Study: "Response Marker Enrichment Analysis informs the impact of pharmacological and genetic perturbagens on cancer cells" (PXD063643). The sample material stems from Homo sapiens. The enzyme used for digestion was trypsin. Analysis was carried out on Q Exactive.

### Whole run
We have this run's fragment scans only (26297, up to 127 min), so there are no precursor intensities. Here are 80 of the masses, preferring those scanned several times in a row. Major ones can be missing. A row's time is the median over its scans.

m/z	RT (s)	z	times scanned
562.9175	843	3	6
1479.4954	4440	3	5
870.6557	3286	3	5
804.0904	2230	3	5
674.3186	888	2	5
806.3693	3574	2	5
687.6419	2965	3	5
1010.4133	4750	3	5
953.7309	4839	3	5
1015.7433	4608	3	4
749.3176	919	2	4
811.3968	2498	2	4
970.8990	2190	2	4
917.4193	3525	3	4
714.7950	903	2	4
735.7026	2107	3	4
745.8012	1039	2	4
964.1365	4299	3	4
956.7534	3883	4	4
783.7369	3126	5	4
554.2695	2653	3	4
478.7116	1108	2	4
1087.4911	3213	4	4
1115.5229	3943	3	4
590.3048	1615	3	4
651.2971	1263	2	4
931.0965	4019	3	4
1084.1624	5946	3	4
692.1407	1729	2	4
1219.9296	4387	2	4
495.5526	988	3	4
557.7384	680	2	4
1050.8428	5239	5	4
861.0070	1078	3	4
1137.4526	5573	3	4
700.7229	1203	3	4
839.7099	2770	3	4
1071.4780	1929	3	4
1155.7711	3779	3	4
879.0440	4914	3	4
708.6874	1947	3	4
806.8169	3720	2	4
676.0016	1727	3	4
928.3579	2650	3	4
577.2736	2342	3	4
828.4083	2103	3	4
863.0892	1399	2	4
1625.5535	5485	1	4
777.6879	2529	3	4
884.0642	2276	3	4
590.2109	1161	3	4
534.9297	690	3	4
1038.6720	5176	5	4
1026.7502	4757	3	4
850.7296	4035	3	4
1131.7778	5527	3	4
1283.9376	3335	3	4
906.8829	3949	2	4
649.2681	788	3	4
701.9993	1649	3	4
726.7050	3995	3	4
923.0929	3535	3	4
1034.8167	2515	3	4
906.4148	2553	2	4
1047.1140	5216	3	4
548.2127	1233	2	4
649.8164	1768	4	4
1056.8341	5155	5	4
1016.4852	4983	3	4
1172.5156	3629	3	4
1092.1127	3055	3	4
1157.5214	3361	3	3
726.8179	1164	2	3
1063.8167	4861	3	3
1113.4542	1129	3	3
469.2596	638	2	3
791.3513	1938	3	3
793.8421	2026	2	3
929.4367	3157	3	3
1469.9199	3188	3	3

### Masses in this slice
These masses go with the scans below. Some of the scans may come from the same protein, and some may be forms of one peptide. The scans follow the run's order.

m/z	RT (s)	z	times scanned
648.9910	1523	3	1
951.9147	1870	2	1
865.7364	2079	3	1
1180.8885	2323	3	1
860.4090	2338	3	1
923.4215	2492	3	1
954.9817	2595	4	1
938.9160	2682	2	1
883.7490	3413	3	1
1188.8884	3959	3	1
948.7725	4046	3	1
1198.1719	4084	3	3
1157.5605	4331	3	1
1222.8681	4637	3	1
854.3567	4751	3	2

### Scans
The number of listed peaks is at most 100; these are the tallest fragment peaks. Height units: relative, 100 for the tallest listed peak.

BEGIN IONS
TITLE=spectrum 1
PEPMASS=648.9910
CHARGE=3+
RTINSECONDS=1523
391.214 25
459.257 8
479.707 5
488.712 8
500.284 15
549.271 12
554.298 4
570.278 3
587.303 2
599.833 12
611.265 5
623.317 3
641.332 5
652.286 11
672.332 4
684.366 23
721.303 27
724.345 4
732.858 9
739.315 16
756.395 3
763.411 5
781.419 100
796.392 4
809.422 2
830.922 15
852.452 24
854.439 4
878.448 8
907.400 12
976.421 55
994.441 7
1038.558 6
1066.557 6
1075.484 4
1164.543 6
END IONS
Call: RSS[+79.9663]LQSPASVAPPQGPGTK - tentative, 50%; else RS[+79.9663]SLQSPASVAPPQGPGTK - tentative, 45%
Too few site-determining ions to place the modification firmly.
From: Coiled-coil domain-containing protein 88B (CCDC88B, A6NC98)
Explained peaks for the first candidate: 391.214 (y8^2) | 459.257 (y5) | 488.712 (b9-H2O^2) | 554.298 (b5-H3PO4) | 641.332 (b6-H3PO4) | 652.286 (b5) | 684.366 (y7) | 721.303 (b6-H2O) | 739.315 (b6) | 763.411 (y8-H2O) | 781.419 (y8) | 809.422 (b8-H3PO4) | 852.452 (y9) | 907.400 (b8) | 976.421 (b9-H2O) | 994.441 (b9) | 1038.558 (y11) | 1066.557 (b11-H3PO4) | 1075.484 (b10-H2O) | 1164.543 (b11)

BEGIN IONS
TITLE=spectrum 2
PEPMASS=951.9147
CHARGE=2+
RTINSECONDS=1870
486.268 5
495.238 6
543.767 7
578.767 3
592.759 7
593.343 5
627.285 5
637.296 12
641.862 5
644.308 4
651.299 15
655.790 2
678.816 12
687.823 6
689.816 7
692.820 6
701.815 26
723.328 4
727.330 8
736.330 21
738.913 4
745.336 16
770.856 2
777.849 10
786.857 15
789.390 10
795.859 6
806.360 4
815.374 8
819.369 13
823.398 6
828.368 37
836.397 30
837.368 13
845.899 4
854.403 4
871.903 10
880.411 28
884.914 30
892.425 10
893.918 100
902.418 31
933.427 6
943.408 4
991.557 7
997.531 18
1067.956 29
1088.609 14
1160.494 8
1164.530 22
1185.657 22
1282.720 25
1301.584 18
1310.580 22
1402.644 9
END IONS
Call: DSRPSFVGSSSGHTS[+79.9663]TTL - speculative, 35%; else DSRPSFVGSSSGHTST[+79.9663]TL - speculative, 30%; else DSRPSFVGSSSGHTSTT[+79.9663]L - speculative, 15%
Too few site-determining ions to place the modification firmly.
From: C-X-C chemokine receptor type 2 (CXCR2, P25025)
Explained peaks for the first candidate: 651.299 (b13^2) | 692.820 (b14-H2O^2) | 701.815 (b14^2) | 736.330 (b15-H3PO4^2) | 786.857 (b16-H3PO4^2) | 789.390 (b7) | 837.368 (b17-H3PO4^2) | 933.427 (b9) | 943.408 (prec-NH3^2) | 1164.530 (b12) | 1301.584 (b13) | 1402.644 (b14)

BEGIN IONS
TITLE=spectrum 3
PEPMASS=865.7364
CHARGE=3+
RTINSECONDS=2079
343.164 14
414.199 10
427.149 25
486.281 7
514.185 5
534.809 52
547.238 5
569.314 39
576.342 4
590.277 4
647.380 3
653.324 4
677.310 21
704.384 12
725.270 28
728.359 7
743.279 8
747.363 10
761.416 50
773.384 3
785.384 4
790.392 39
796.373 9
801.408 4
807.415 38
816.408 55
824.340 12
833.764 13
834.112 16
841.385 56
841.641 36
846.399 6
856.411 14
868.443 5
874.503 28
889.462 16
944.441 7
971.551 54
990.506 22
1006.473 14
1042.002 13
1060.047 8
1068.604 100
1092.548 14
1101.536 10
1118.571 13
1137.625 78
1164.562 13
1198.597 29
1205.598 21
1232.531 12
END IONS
Call: GAWGNNM[+15.9949]NSGLNKS[+79.9663]PPLGGAQTISK - fair, 70%; else GAWGNNM[+15.9949]NS[+79.9663]GLNKSPPLGGAQTISK - speculative, 20%
Too few site-determining ions to place the modification firmly.
From: Friend leukemia integration 1 transcription factor (FLI1, Q01543)
Explained peaks for the first candidate: 486.281 (y10^2) | 534.809 (y11^2) | 569.314 (y12-H3PO4^2) | 576.342 (y5) | 647.380 (y6) | 704.384 (y7) | 761.416 (y8) | 874.503 (y9) | 971.551 (y10) | 1068.604 (y11) | 1137.625 (y12-H3PO4) | 1232.531 (b12)

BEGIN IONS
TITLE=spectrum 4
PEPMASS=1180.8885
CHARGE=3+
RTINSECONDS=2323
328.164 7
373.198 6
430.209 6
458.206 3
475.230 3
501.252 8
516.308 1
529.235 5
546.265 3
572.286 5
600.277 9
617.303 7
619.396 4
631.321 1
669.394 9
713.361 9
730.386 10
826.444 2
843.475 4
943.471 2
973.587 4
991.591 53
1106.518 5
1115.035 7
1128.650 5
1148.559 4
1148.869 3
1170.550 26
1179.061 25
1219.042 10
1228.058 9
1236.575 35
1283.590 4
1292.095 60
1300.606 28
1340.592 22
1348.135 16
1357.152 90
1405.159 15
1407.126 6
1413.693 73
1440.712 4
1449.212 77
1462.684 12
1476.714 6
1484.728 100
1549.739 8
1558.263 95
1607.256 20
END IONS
Call: GGNVFAALIQDQS[+79.9663]EEEEEEEKHPPKPAKPEK - good, 90%
From: ATP-binding cassette sub-family F member 1 (ABCF1, Q8NE71)
Explained peaks: 328.164 (b4) | 458.206 (b5-NH3) | 475.230 (b5) | 529.235 (b6-NH3) | 546.265 (b6) | 600.277 (b7-NH3) | 617.303 (b7) | 619.396 (int(PPKPAK)) | 669.394 (y6) | 713.361 (b8-NH3) | 730.386 (b8) | 826.444 (b9-NH3) | 843.475 (b9) | 973.587 (y9-H2O) | 991.591 (y9) | 1115.035 (y19-H3PO4^2) | 1128.650 (y10) | 1179.061 (y20-H3PO4^2) | 1219.042 (y20-H2O^2) | 1228.058 (y20^2) | 1236.575 (y21-H3PO4^2) | 1300.606 (y22-H3PO4^2) | 1340.592 (y22-H2O^2) | 1357.152 (y23-H3PO4^2) | 1413.693 (y24-H3PO4^2) | 1449.212 (y25-H3PO4^2) | 1462.684 (y24^2) | 1484.728 (y26-H3PO4^2) | 1558.263 (y27-H3PO4^2) | 1607.256 (y27^2)

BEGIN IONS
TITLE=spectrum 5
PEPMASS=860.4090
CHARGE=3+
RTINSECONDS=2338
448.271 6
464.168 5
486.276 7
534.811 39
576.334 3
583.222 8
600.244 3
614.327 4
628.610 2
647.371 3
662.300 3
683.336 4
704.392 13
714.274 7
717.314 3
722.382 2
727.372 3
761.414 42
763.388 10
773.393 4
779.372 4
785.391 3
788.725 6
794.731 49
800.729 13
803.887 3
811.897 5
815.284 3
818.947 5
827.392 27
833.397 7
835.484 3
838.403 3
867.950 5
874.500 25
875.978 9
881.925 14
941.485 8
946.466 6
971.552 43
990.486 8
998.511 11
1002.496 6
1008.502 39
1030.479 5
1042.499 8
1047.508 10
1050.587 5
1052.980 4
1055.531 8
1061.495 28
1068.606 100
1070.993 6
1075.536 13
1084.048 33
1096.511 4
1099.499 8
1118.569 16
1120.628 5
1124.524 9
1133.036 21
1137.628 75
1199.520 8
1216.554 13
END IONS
Call: GAWGNNMNSGLNKS[+79.9663]PPLGGAQTISK - good, 85%; else GAWGNNMNS[+79.9663]GLNKSPPLGGAQTISK - speculative, 15%
Too few site-determining ions to place the modification firmly.
From: Friend leukemia integration 1 transcription factor (FLI1, Q01543)
Explained peaks for the first candidate: 448.271 (y4) | 486.276 (y10^2) | 534.811 (y11^2) | 576.334 (y5) | 583.222 (b6-NH3) | 600.244 (b6) | 647.371 (y6) | 704.392 (y7) | 714.274 (b7-NH3) | 761.414 (y8) | 818.947 (y17-H3PO4^2) | 867.950 (y17^2) | 874.500 (y9) | 875.978 (y18-H3PO4^2) | 941.485 (y19-H3PO4^2) | 971.552 (y10) | 990.486 (y19^2) | 998.511 (y20-H3PO4^2) | 1047.508 (y20^2) | 1050.587 (y11-H2O) | 1055.531 (y21-H3PO4^2) | 1068.606 (y11) | 1084.048 (y22-H3PO4^2) | 1124.524 (y22-NH3^2) | 1133.036 (y22^2) | 1137.628 (y12-H3PO4)

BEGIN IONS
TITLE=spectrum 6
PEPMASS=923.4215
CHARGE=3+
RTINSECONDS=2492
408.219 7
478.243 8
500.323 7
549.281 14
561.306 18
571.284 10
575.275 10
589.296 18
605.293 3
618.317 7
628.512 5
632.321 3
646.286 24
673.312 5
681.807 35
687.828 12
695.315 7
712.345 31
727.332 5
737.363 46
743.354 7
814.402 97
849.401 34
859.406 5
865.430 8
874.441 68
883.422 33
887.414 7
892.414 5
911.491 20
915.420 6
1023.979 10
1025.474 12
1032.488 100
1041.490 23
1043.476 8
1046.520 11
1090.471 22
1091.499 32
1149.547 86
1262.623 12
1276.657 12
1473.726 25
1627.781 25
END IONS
Call: LPNTYPNSSS[+79.9663]PGPGGLGGSVHYATMAR - fair, 65%; else LPNTYPNSS[+79.9663]SPGPGGLGGSVHYATMAR - speculative, 15%; else LPNTYPNS[+79.9663]SSPGPGGLGGSVHYATMAR - speculative, 10%
Too few site-determining ions to place the modification firmly.
From: Dedicator of cytokinesis protein 7 (DOCK7, Q96N67)
Explained peaks for the first candidate: 408.219 (b4-H2O) | 478.243 (y4) | 549.281 (y5) | 561.306 (a5) | 571.284 (b5-H2O) | 575.275 (y11^2) | 589.296 (b5) | 695.315 (y6-NH3) | 712.345 (y6) | 737.363 (y15^2) | 814.402 (y17^2) | 849.401 (y7) | 887.414 (b8) | 1041.490 (y22-H3PO4^2) | 1043.476 (b10-H3PO4) | 1090.471 (y22^2) | 1149.547 (y11) | 1262.623 (y12) | 1473.726 (y15) | 1627.781 (y17)

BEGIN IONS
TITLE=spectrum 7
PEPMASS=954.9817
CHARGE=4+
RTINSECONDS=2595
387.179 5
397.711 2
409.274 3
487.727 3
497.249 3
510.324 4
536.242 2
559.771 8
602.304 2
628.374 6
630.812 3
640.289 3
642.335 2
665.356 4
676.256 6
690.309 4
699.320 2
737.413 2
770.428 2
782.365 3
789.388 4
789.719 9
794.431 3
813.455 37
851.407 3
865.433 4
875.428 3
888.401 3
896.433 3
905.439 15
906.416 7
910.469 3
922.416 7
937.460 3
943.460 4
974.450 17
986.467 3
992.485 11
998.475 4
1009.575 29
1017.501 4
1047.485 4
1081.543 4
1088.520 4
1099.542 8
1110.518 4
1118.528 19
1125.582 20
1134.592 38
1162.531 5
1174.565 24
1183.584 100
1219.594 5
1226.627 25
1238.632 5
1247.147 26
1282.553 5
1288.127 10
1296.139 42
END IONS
Call: unassigned

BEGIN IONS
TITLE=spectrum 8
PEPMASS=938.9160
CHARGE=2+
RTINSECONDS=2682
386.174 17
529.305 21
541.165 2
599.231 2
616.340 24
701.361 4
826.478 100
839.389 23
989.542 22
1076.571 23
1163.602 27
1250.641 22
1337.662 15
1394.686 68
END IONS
Call: RS[+79.9663]TDSSSVSGSLQQETK - speculative, 35%; else RST[+79.9663]DSSSVSGSLQQETK - speculative, 15%; else RSTDS[+79.9663]SSVSGSLQQETK - speculative, 10%; else RSTDSS[+79.9663]SVSGSLQQETK - speculative, 10%
Too few site-determining ions to place the modification firmly.
From: Caspase activity and apoptosis inhibitor 1 (CAAP1, Q9H8G2), if the peptide is right
Explained peaks for the first candidate: 1076.571 (y10) | 1163.602 (y11) | 1250.641 (y12) | 1337.662 (y13)

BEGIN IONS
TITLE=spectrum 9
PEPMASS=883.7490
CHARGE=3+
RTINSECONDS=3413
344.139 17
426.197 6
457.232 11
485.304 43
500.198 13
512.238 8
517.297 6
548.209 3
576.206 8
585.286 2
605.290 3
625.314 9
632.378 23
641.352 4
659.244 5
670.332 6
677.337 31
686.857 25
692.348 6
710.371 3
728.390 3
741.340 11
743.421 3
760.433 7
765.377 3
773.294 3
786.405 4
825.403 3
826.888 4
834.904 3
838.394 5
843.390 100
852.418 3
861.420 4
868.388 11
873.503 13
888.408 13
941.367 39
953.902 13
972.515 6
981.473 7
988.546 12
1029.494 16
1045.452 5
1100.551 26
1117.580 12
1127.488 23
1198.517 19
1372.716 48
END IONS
Call: NTPS[+79.9663]PDVTLGTNPGTEDIQFPIQK - tentative, 45%; else NT[+79.9663]PSPDVTLGTNPGTEDIQFPIQK - speculative, 25%; else NTPSPDVT[+79.9663]LGTNPGTEDIQFPIQK - speculative, 15%
Too few site-determining ions to place the modification firmly.
From: SURP and G-patch domain-containing protein 2 (SUGP2, Q8IX01)
Explained peaks for the first candidate: 485.304 (y4) | 500.198 (int(PGTED)) | 576.206 (int(PS[+79.9663]PDV)) | 632.378 (y5) | 686.857 (y12^2) | 743.421 (y6-NH3) | 760.433 (y6) | 773.294 (b7-H2O) | 873.503 (y7) | 988.546 (y8) | 1100.551 (y9-NH3) | 1117.580 (y9) | 1372.716 (y12)

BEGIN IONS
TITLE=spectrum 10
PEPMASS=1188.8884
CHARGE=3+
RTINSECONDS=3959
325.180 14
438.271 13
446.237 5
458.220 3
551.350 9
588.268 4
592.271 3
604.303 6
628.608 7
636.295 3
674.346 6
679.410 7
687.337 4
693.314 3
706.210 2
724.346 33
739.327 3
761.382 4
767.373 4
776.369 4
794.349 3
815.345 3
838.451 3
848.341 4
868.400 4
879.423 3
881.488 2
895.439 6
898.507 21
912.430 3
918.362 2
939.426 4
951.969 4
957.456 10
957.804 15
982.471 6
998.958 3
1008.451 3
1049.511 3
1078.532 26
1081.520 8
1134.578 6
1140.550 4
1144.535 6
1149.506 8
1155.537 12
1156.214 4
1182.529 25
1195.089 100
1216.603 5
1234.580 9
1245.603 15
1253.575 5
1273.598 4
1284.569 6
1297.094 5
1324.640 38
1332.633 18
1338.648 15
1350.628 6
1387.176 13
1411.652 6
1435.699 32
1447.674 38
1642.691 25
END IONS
Call: ESLPTS[+79.9663]PPWTPGASRPPSSLDGWVSPGPWEPGR - tentative, 40%; else ES[+79.9663]LPTSPPWTPGASRPPSSLDGWVSPGPWEPGR - speculative, 25%; else ESLPT[+79.9663]SPPWTPGASRPPSSLDGWVSPGPWEPGR - speculative, 20%
Too few site-determining ions to place the modification firmly.
From: Isoform 2 of Synaptopodin (SYNPO, Q8N3V7-2)
Explained peaks for the first candidate: 724.346 (y6-NH3) | 895.439 (y8) | 912.430 (y17^2) | 982.471 (y9) | 1195.089 (y23^2) | 1245.603 (y24^2) | 1324.640 (y12) | 1338.648 (y25^2) | 1387.176 (y26^2) | 1435.699 (y27^2)

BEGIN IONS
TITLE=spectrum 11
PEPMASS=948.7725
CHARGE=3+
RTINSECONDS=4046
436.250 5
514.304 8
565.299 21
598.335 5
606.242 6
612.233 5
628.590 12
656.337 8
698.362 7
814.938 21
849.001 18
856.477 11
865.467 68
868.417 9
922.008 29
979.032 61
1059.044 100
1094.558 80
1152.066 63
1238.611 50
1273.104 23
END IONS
Call: TTS[+79.9663]GDDAC[+57.0215]NLTSFRPATLTVTNFFK - tentative, 45%; else TT[+79.9663]SGDDAC[+57.0215]NLTSFRPATLTVTNFFK - speculative, 30%; else T[+79.9663]TSGDDAC[+57.0215]NLTSFRPATLTVTNFFK - speculative, 15%
Too few site-determining ions to place the modification firmly.
From: Dedicator of cytokinesis protein 7 (DOCK7, Q96N67)
Explained peaks for the first candidate: 656.337 (y5) | 814.938 (y14^2) | 865.467 (y15^2) | 922.008 (y16^2) | 979.032 (y17^2) | 1059.044 (y18^2) | 1094.558 (y19^2) | 1152.066 (y20^2)

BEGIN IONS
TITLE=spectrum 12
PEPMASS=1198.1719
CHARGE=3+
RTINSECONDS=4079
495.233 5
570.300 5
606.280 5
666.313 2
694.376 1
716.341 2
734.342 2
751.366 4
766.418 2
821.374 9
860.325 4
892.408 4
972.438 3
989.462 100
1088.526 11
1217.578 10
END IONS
Call: DEKENLAT[+79.9663]LFGDMEDLTDEEEVPASQSTENR - speculative, 35%; else DEKENLATLFGDMEDLT[+79.9663]DEEEVPASQSTENR - speculative, 25%
Too few site-determining ions to place the modification firmly.
From: Protein MCM10 homolog (MCM10, Q7L590), if the peptide is right
Explained peaks for the first candidate: 495.233 (y9^2) | 606.280 (y5) | 716.341 (y6-H2O) | 734.342 (y6) | 821.374 (y7) | 892.408 (y8) | 972.438 (y9-NH3) | 989.462 (y9) | 1088.526 (y10) | 1217.578 (y11)

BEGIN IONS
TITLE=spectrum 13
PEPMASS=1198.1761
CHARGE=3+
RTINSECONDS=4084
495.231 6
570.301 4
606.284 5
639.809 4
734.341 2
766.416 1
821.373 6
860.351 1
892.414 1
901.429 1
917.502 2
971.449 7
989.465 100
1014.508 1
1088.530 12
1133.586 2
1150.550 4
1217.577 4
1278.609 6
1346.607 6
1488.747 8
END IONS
Call: DEKENLATLFGDMEDLT[+79.9663]DEEEVPASQSTENR - good, 90%
From: Protein MCM10 homolog (MCM10, Q7L590)
Explained peaks: 495.231 (y9^2) | 606.284 (y5) | 734.341 (y6) | 821.373 (y7) | 892.414 (y8) | 901.429 (b8) | 971.449 (y9-H2O) | 989.465 (y9) | 1014.508 (b9) | 1088.530 (y10) | 1217.577 (y11) | 1346.607 (y12)

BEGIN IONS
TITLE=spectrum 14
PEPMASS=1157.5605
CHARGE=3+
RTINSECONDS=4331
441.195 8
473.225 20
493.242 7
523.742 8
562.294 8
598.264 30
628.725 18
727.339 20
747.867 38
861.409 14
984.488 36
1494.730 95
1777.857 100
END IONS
Call: M[+15.9949]HLAEPGPQS[+79.9663]LPLLLGPEPNDLASGLYASVC[+57.0215]K - tentative, 60%
From: Docking protein 3 (DOK3, Q7L591), if the peptide is right
Explained peaks: 493.242 (y4) | 523.742 (b10-H3PO4^2) | 598.264 (b5) | 727.339 (y6) | 747.867 (y14^2) | 984.488 (y9) | 1494.730 (y14) | 1777.857 (y17)

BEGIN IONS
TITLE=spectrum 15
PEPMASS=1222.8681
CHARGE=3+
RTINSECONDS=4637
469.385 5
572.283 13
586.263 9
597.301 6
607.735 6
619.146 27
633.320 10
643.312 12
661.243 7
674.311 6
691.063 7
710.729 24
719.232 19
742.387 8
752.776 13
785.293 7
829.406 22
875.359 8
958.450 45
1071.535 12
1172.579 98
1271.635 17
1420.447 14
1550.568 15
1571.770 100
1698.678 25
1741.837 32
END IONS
Call: HDSEQDNS[+79.9663]DNNTIFVQGLGENVTIESVADYFK at M+1 - tentative, 40%; else HDS[+79.9663]EQDNSDNNTIFVQGLGENVTIESVADYFK at M+1 - tentative, 40%; else HDSEQDNSDNNT[+79.9663]IFVQGLGENVTIESVADYFK at M+1 - speculative, 10%
Too few site-determining ions to place the modification firmly.
From: RNA-binding protein FUS (FUS, P35637)
Explained peaks for the first candidate: 572.283 (y4) | 643.312 (y5) | 710.729 (b12-NH3^2) | 719.232 (b12^2) | 742.387 (y6) | 829.406 (y7) | 958.450 (y8) | 1071.535 (y9) | 1172.579 (y10) | 1271.635 (y11) | 1420.447 (b12-NH3) | 1550.568 (b13) | 1571.770 (y14) | 1698.678 (b15-H3PO4) | 1741.837 (y16)

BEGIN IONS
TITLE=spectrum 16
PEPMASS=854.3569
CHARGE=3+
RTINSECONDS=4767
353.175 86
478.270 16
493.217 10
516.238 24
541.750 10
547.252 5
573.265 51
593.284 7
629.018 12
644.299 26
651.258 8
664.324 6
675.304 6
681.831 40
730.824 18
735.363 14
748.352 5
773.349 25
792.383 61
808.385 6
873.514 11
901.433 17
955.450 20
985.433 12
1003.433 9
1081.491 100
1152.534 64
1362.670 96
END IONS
Call: [+42.0106]-S[+79.9663]LQYGAEETPLAGS[+79.9663]YGAADSFPK - firm, 99%
From: Ras-related GTP-binding protein C (RRAGC, Q9HB90)
Explained peaks: 353.175 (b3-H3PO4) | 478.270 (y4) | 516.238 (b4-H3PO4) | 573.265 (b5-H3PO4) | 593.284 (y5) | 644.299 (b6-H3PO4) | 664.324 (y6) | 681.831 (y14-H3PO4^2) | 730.824 (y14^2) | 735.363 (y7) | 773.349 (b7-H3PO4) | 792.383 (y8) | 955.450 (y9) | 1003.433 (b9-H3PO4) | 1081.491 (y11-H3PO4) | 1152.534 (y12-H3PO4) | 1362.670 (y14-H3PO4)

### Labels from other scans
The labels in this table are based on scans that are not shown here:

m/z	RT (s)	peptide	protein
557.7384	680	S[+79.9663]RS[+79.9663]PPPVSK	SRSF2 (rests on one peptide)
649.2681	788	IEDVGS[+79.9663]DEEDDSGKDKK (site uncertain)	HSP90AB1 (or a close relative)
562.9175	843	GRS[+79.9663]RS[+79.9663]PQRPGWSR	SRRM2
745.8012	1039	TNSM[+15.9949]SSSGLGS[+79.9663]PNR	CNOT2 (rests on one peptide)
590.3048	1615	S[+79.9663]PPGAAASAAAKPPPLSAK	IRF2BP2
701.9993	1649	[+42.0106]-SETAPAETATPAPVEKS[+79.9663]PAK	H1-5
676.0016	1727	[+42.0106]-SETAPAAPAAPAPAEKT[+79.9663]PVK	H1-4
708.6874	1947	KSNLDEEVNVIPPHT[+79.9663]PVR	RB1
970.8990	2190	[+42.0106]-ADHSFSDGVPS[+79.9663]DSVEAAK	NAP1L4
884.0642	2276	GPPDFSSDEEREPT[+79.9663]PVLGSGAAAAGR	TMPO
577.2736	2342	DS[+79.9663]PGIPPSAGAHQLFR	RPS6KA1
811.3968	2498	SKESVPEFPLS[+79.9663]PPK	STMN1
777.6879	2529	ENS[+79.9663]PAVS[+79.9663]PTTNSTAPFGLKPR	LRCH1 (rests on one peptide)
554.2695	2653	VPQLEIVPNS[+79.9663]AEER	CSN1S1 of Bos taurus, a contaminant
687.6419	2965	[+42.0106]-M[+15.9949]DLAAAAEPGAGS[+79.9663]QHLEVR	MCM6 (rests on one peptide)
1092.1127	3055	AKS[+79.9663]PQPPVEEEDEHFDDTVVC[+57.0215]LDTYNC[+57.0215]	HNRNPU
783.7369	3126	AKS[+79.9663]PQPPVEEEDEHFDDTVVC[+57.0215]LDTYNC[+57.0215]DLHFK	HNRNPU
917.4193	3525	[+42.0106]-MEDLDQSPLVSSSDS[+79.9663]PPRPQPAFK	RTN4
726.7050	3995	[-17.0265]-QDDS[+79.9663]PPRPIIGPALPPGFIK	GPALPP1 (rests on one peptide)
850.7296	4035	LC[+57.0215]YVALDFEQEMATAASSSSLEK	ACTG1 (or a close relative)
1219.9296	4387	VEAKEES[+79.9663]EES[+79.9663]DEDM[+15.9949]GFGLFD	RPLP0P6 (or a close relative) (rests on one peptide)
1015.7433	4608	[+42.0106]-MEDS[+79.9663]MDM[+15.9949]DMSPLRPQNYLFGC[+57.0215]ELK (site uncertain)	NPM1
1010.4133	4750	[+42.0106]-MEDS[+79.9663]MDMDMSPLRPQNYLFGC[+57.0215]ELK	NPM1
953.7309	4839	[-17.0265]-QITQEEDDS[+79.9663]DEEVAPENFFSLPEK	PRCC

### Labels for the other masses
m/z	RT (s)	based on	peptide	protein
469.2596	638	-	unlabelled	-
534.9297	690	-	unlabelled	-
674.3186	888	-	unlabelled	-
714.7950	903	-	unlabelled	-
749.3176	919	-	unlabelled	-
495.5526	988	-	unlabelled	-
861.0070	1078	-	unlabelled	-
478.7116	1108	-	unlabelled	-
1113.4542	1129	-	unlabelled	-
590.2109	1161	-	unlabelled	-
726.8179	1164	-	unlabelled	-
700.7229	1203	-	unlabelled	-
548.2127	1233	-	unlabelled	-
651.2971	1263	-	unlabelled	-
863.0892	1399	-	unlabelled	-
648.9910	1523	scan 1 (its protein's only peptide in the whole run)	RSS[+79.9663]LQSPASVAPPQGPGTK (site uncertain)	CCDC88B (rests on one peptide)
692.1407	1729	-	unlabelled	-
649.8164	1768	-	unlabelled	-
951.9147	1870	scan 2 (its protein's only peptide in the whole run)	DSRPSFVGSSSGHTS[+79.9663]TTL (site uncertain)	CXCR2 (rests on one peptide)
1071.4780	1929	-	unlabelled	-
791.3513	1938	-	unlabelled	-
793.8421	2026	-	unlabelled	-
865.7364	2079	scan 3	GAWGNNM[+15.9949]NSGLNKS[+79.9663]PPLGGAQTISK (site uncertain)	FLI1
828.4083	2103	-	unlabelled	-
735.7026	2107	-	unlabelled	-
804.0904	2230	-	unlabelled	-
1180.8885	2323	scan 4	GGNVFAALIQDQS[+79.9663]EEEEEEEKHPPKPAKPEK	ABCF1
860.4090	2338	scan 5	GAWGNNMNSGLNKS[+79.9663]PPLGGAQTISK (site uncertain)	FLI1
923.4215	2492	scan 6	LPNTYPNSSS[+79.9663]PGPGGLGGSVHYATMAR (site uncertain)	DOCK7
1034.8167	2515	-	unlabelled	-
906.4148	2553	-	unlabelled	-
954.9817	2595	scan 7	unlabelled	-
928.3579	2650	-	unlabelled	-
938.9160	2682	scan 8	RS[+79.9663]TDSSSVSGSLQQETK (only a guess)	CAAP1, if the peptide is right
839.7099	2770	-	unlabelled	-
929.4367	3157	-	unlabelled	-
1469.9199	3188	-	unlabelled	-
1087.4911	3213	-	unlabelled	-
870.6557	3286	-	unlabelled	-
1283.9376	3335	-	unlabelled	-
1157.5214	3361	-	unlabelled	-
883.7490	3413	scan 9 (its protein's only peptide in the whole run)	NTPS[+79.9663]PDVTLGTNPGTEDIQFPIQK (site uncertain)	SUGP2 (rests on one peptide)
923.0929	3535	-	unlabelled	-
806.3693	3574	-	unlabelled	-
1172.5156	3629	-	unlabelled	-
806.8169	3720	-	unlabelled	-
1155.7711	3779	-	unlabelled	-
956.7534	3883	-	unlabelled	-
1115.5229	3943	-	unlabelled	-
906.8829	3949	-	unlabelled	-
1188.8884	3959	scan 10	ESLPTS[+79.9663]PPWTPGASRPPSSLDGWVSPGPWEPGR (site uncertain)	SYNPO
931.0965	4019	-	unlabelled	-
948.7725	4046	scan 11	TTS[+79.9663]GDDAC[+57.0215]NLTSFRPATLTVTNFFK (site uncertain)	DOCK7
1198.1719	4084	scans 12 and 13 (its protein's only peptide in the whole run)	DEKENLATLFGDMEDLT[+79.9663]DEEEVPASQSTENR	MCM10 (rests on one peptide)
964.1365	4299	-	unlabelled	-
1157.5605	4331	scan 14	M[+15.9949]HLAEPGPQS[+79.9663]LPLLLGPEPNDLASGLYASVC[+57.0215]K (uncertain)	DOK3, if the peptide is right
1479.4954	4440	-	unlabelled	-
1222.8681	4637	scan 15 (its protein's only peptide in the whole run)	HDSEQDNS[+79.9663]DNNTIFVQGLGENVTIESVADYFK at M+1 (site uncertain)	FUS (rests on one peptide)
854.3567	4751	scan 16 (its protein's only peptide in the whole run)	[+42.0106]-S[+79.9663]LQYGAEETPLAGS[+79.9663]YGAADSFPK	RRAGC (rests on one peptide)
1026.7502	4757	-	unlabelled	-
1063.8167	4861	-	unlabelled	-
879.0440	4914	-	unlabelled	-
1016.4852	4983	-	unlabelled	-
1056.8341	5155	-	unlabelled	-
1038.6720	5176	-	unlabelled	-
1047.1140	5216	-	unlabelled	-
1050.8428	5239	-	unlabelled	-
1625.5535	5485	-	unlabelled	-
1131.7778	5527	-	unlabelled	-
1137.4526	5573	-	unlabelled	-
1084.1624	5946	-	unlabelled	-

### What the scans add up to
- Scans 6 and 11: 2 peptides of Dedicator of cytokinesis protein 7 (DOCK7, Q96N67). These scans cover residues 450-474 and 855-881 of its 2140 residues.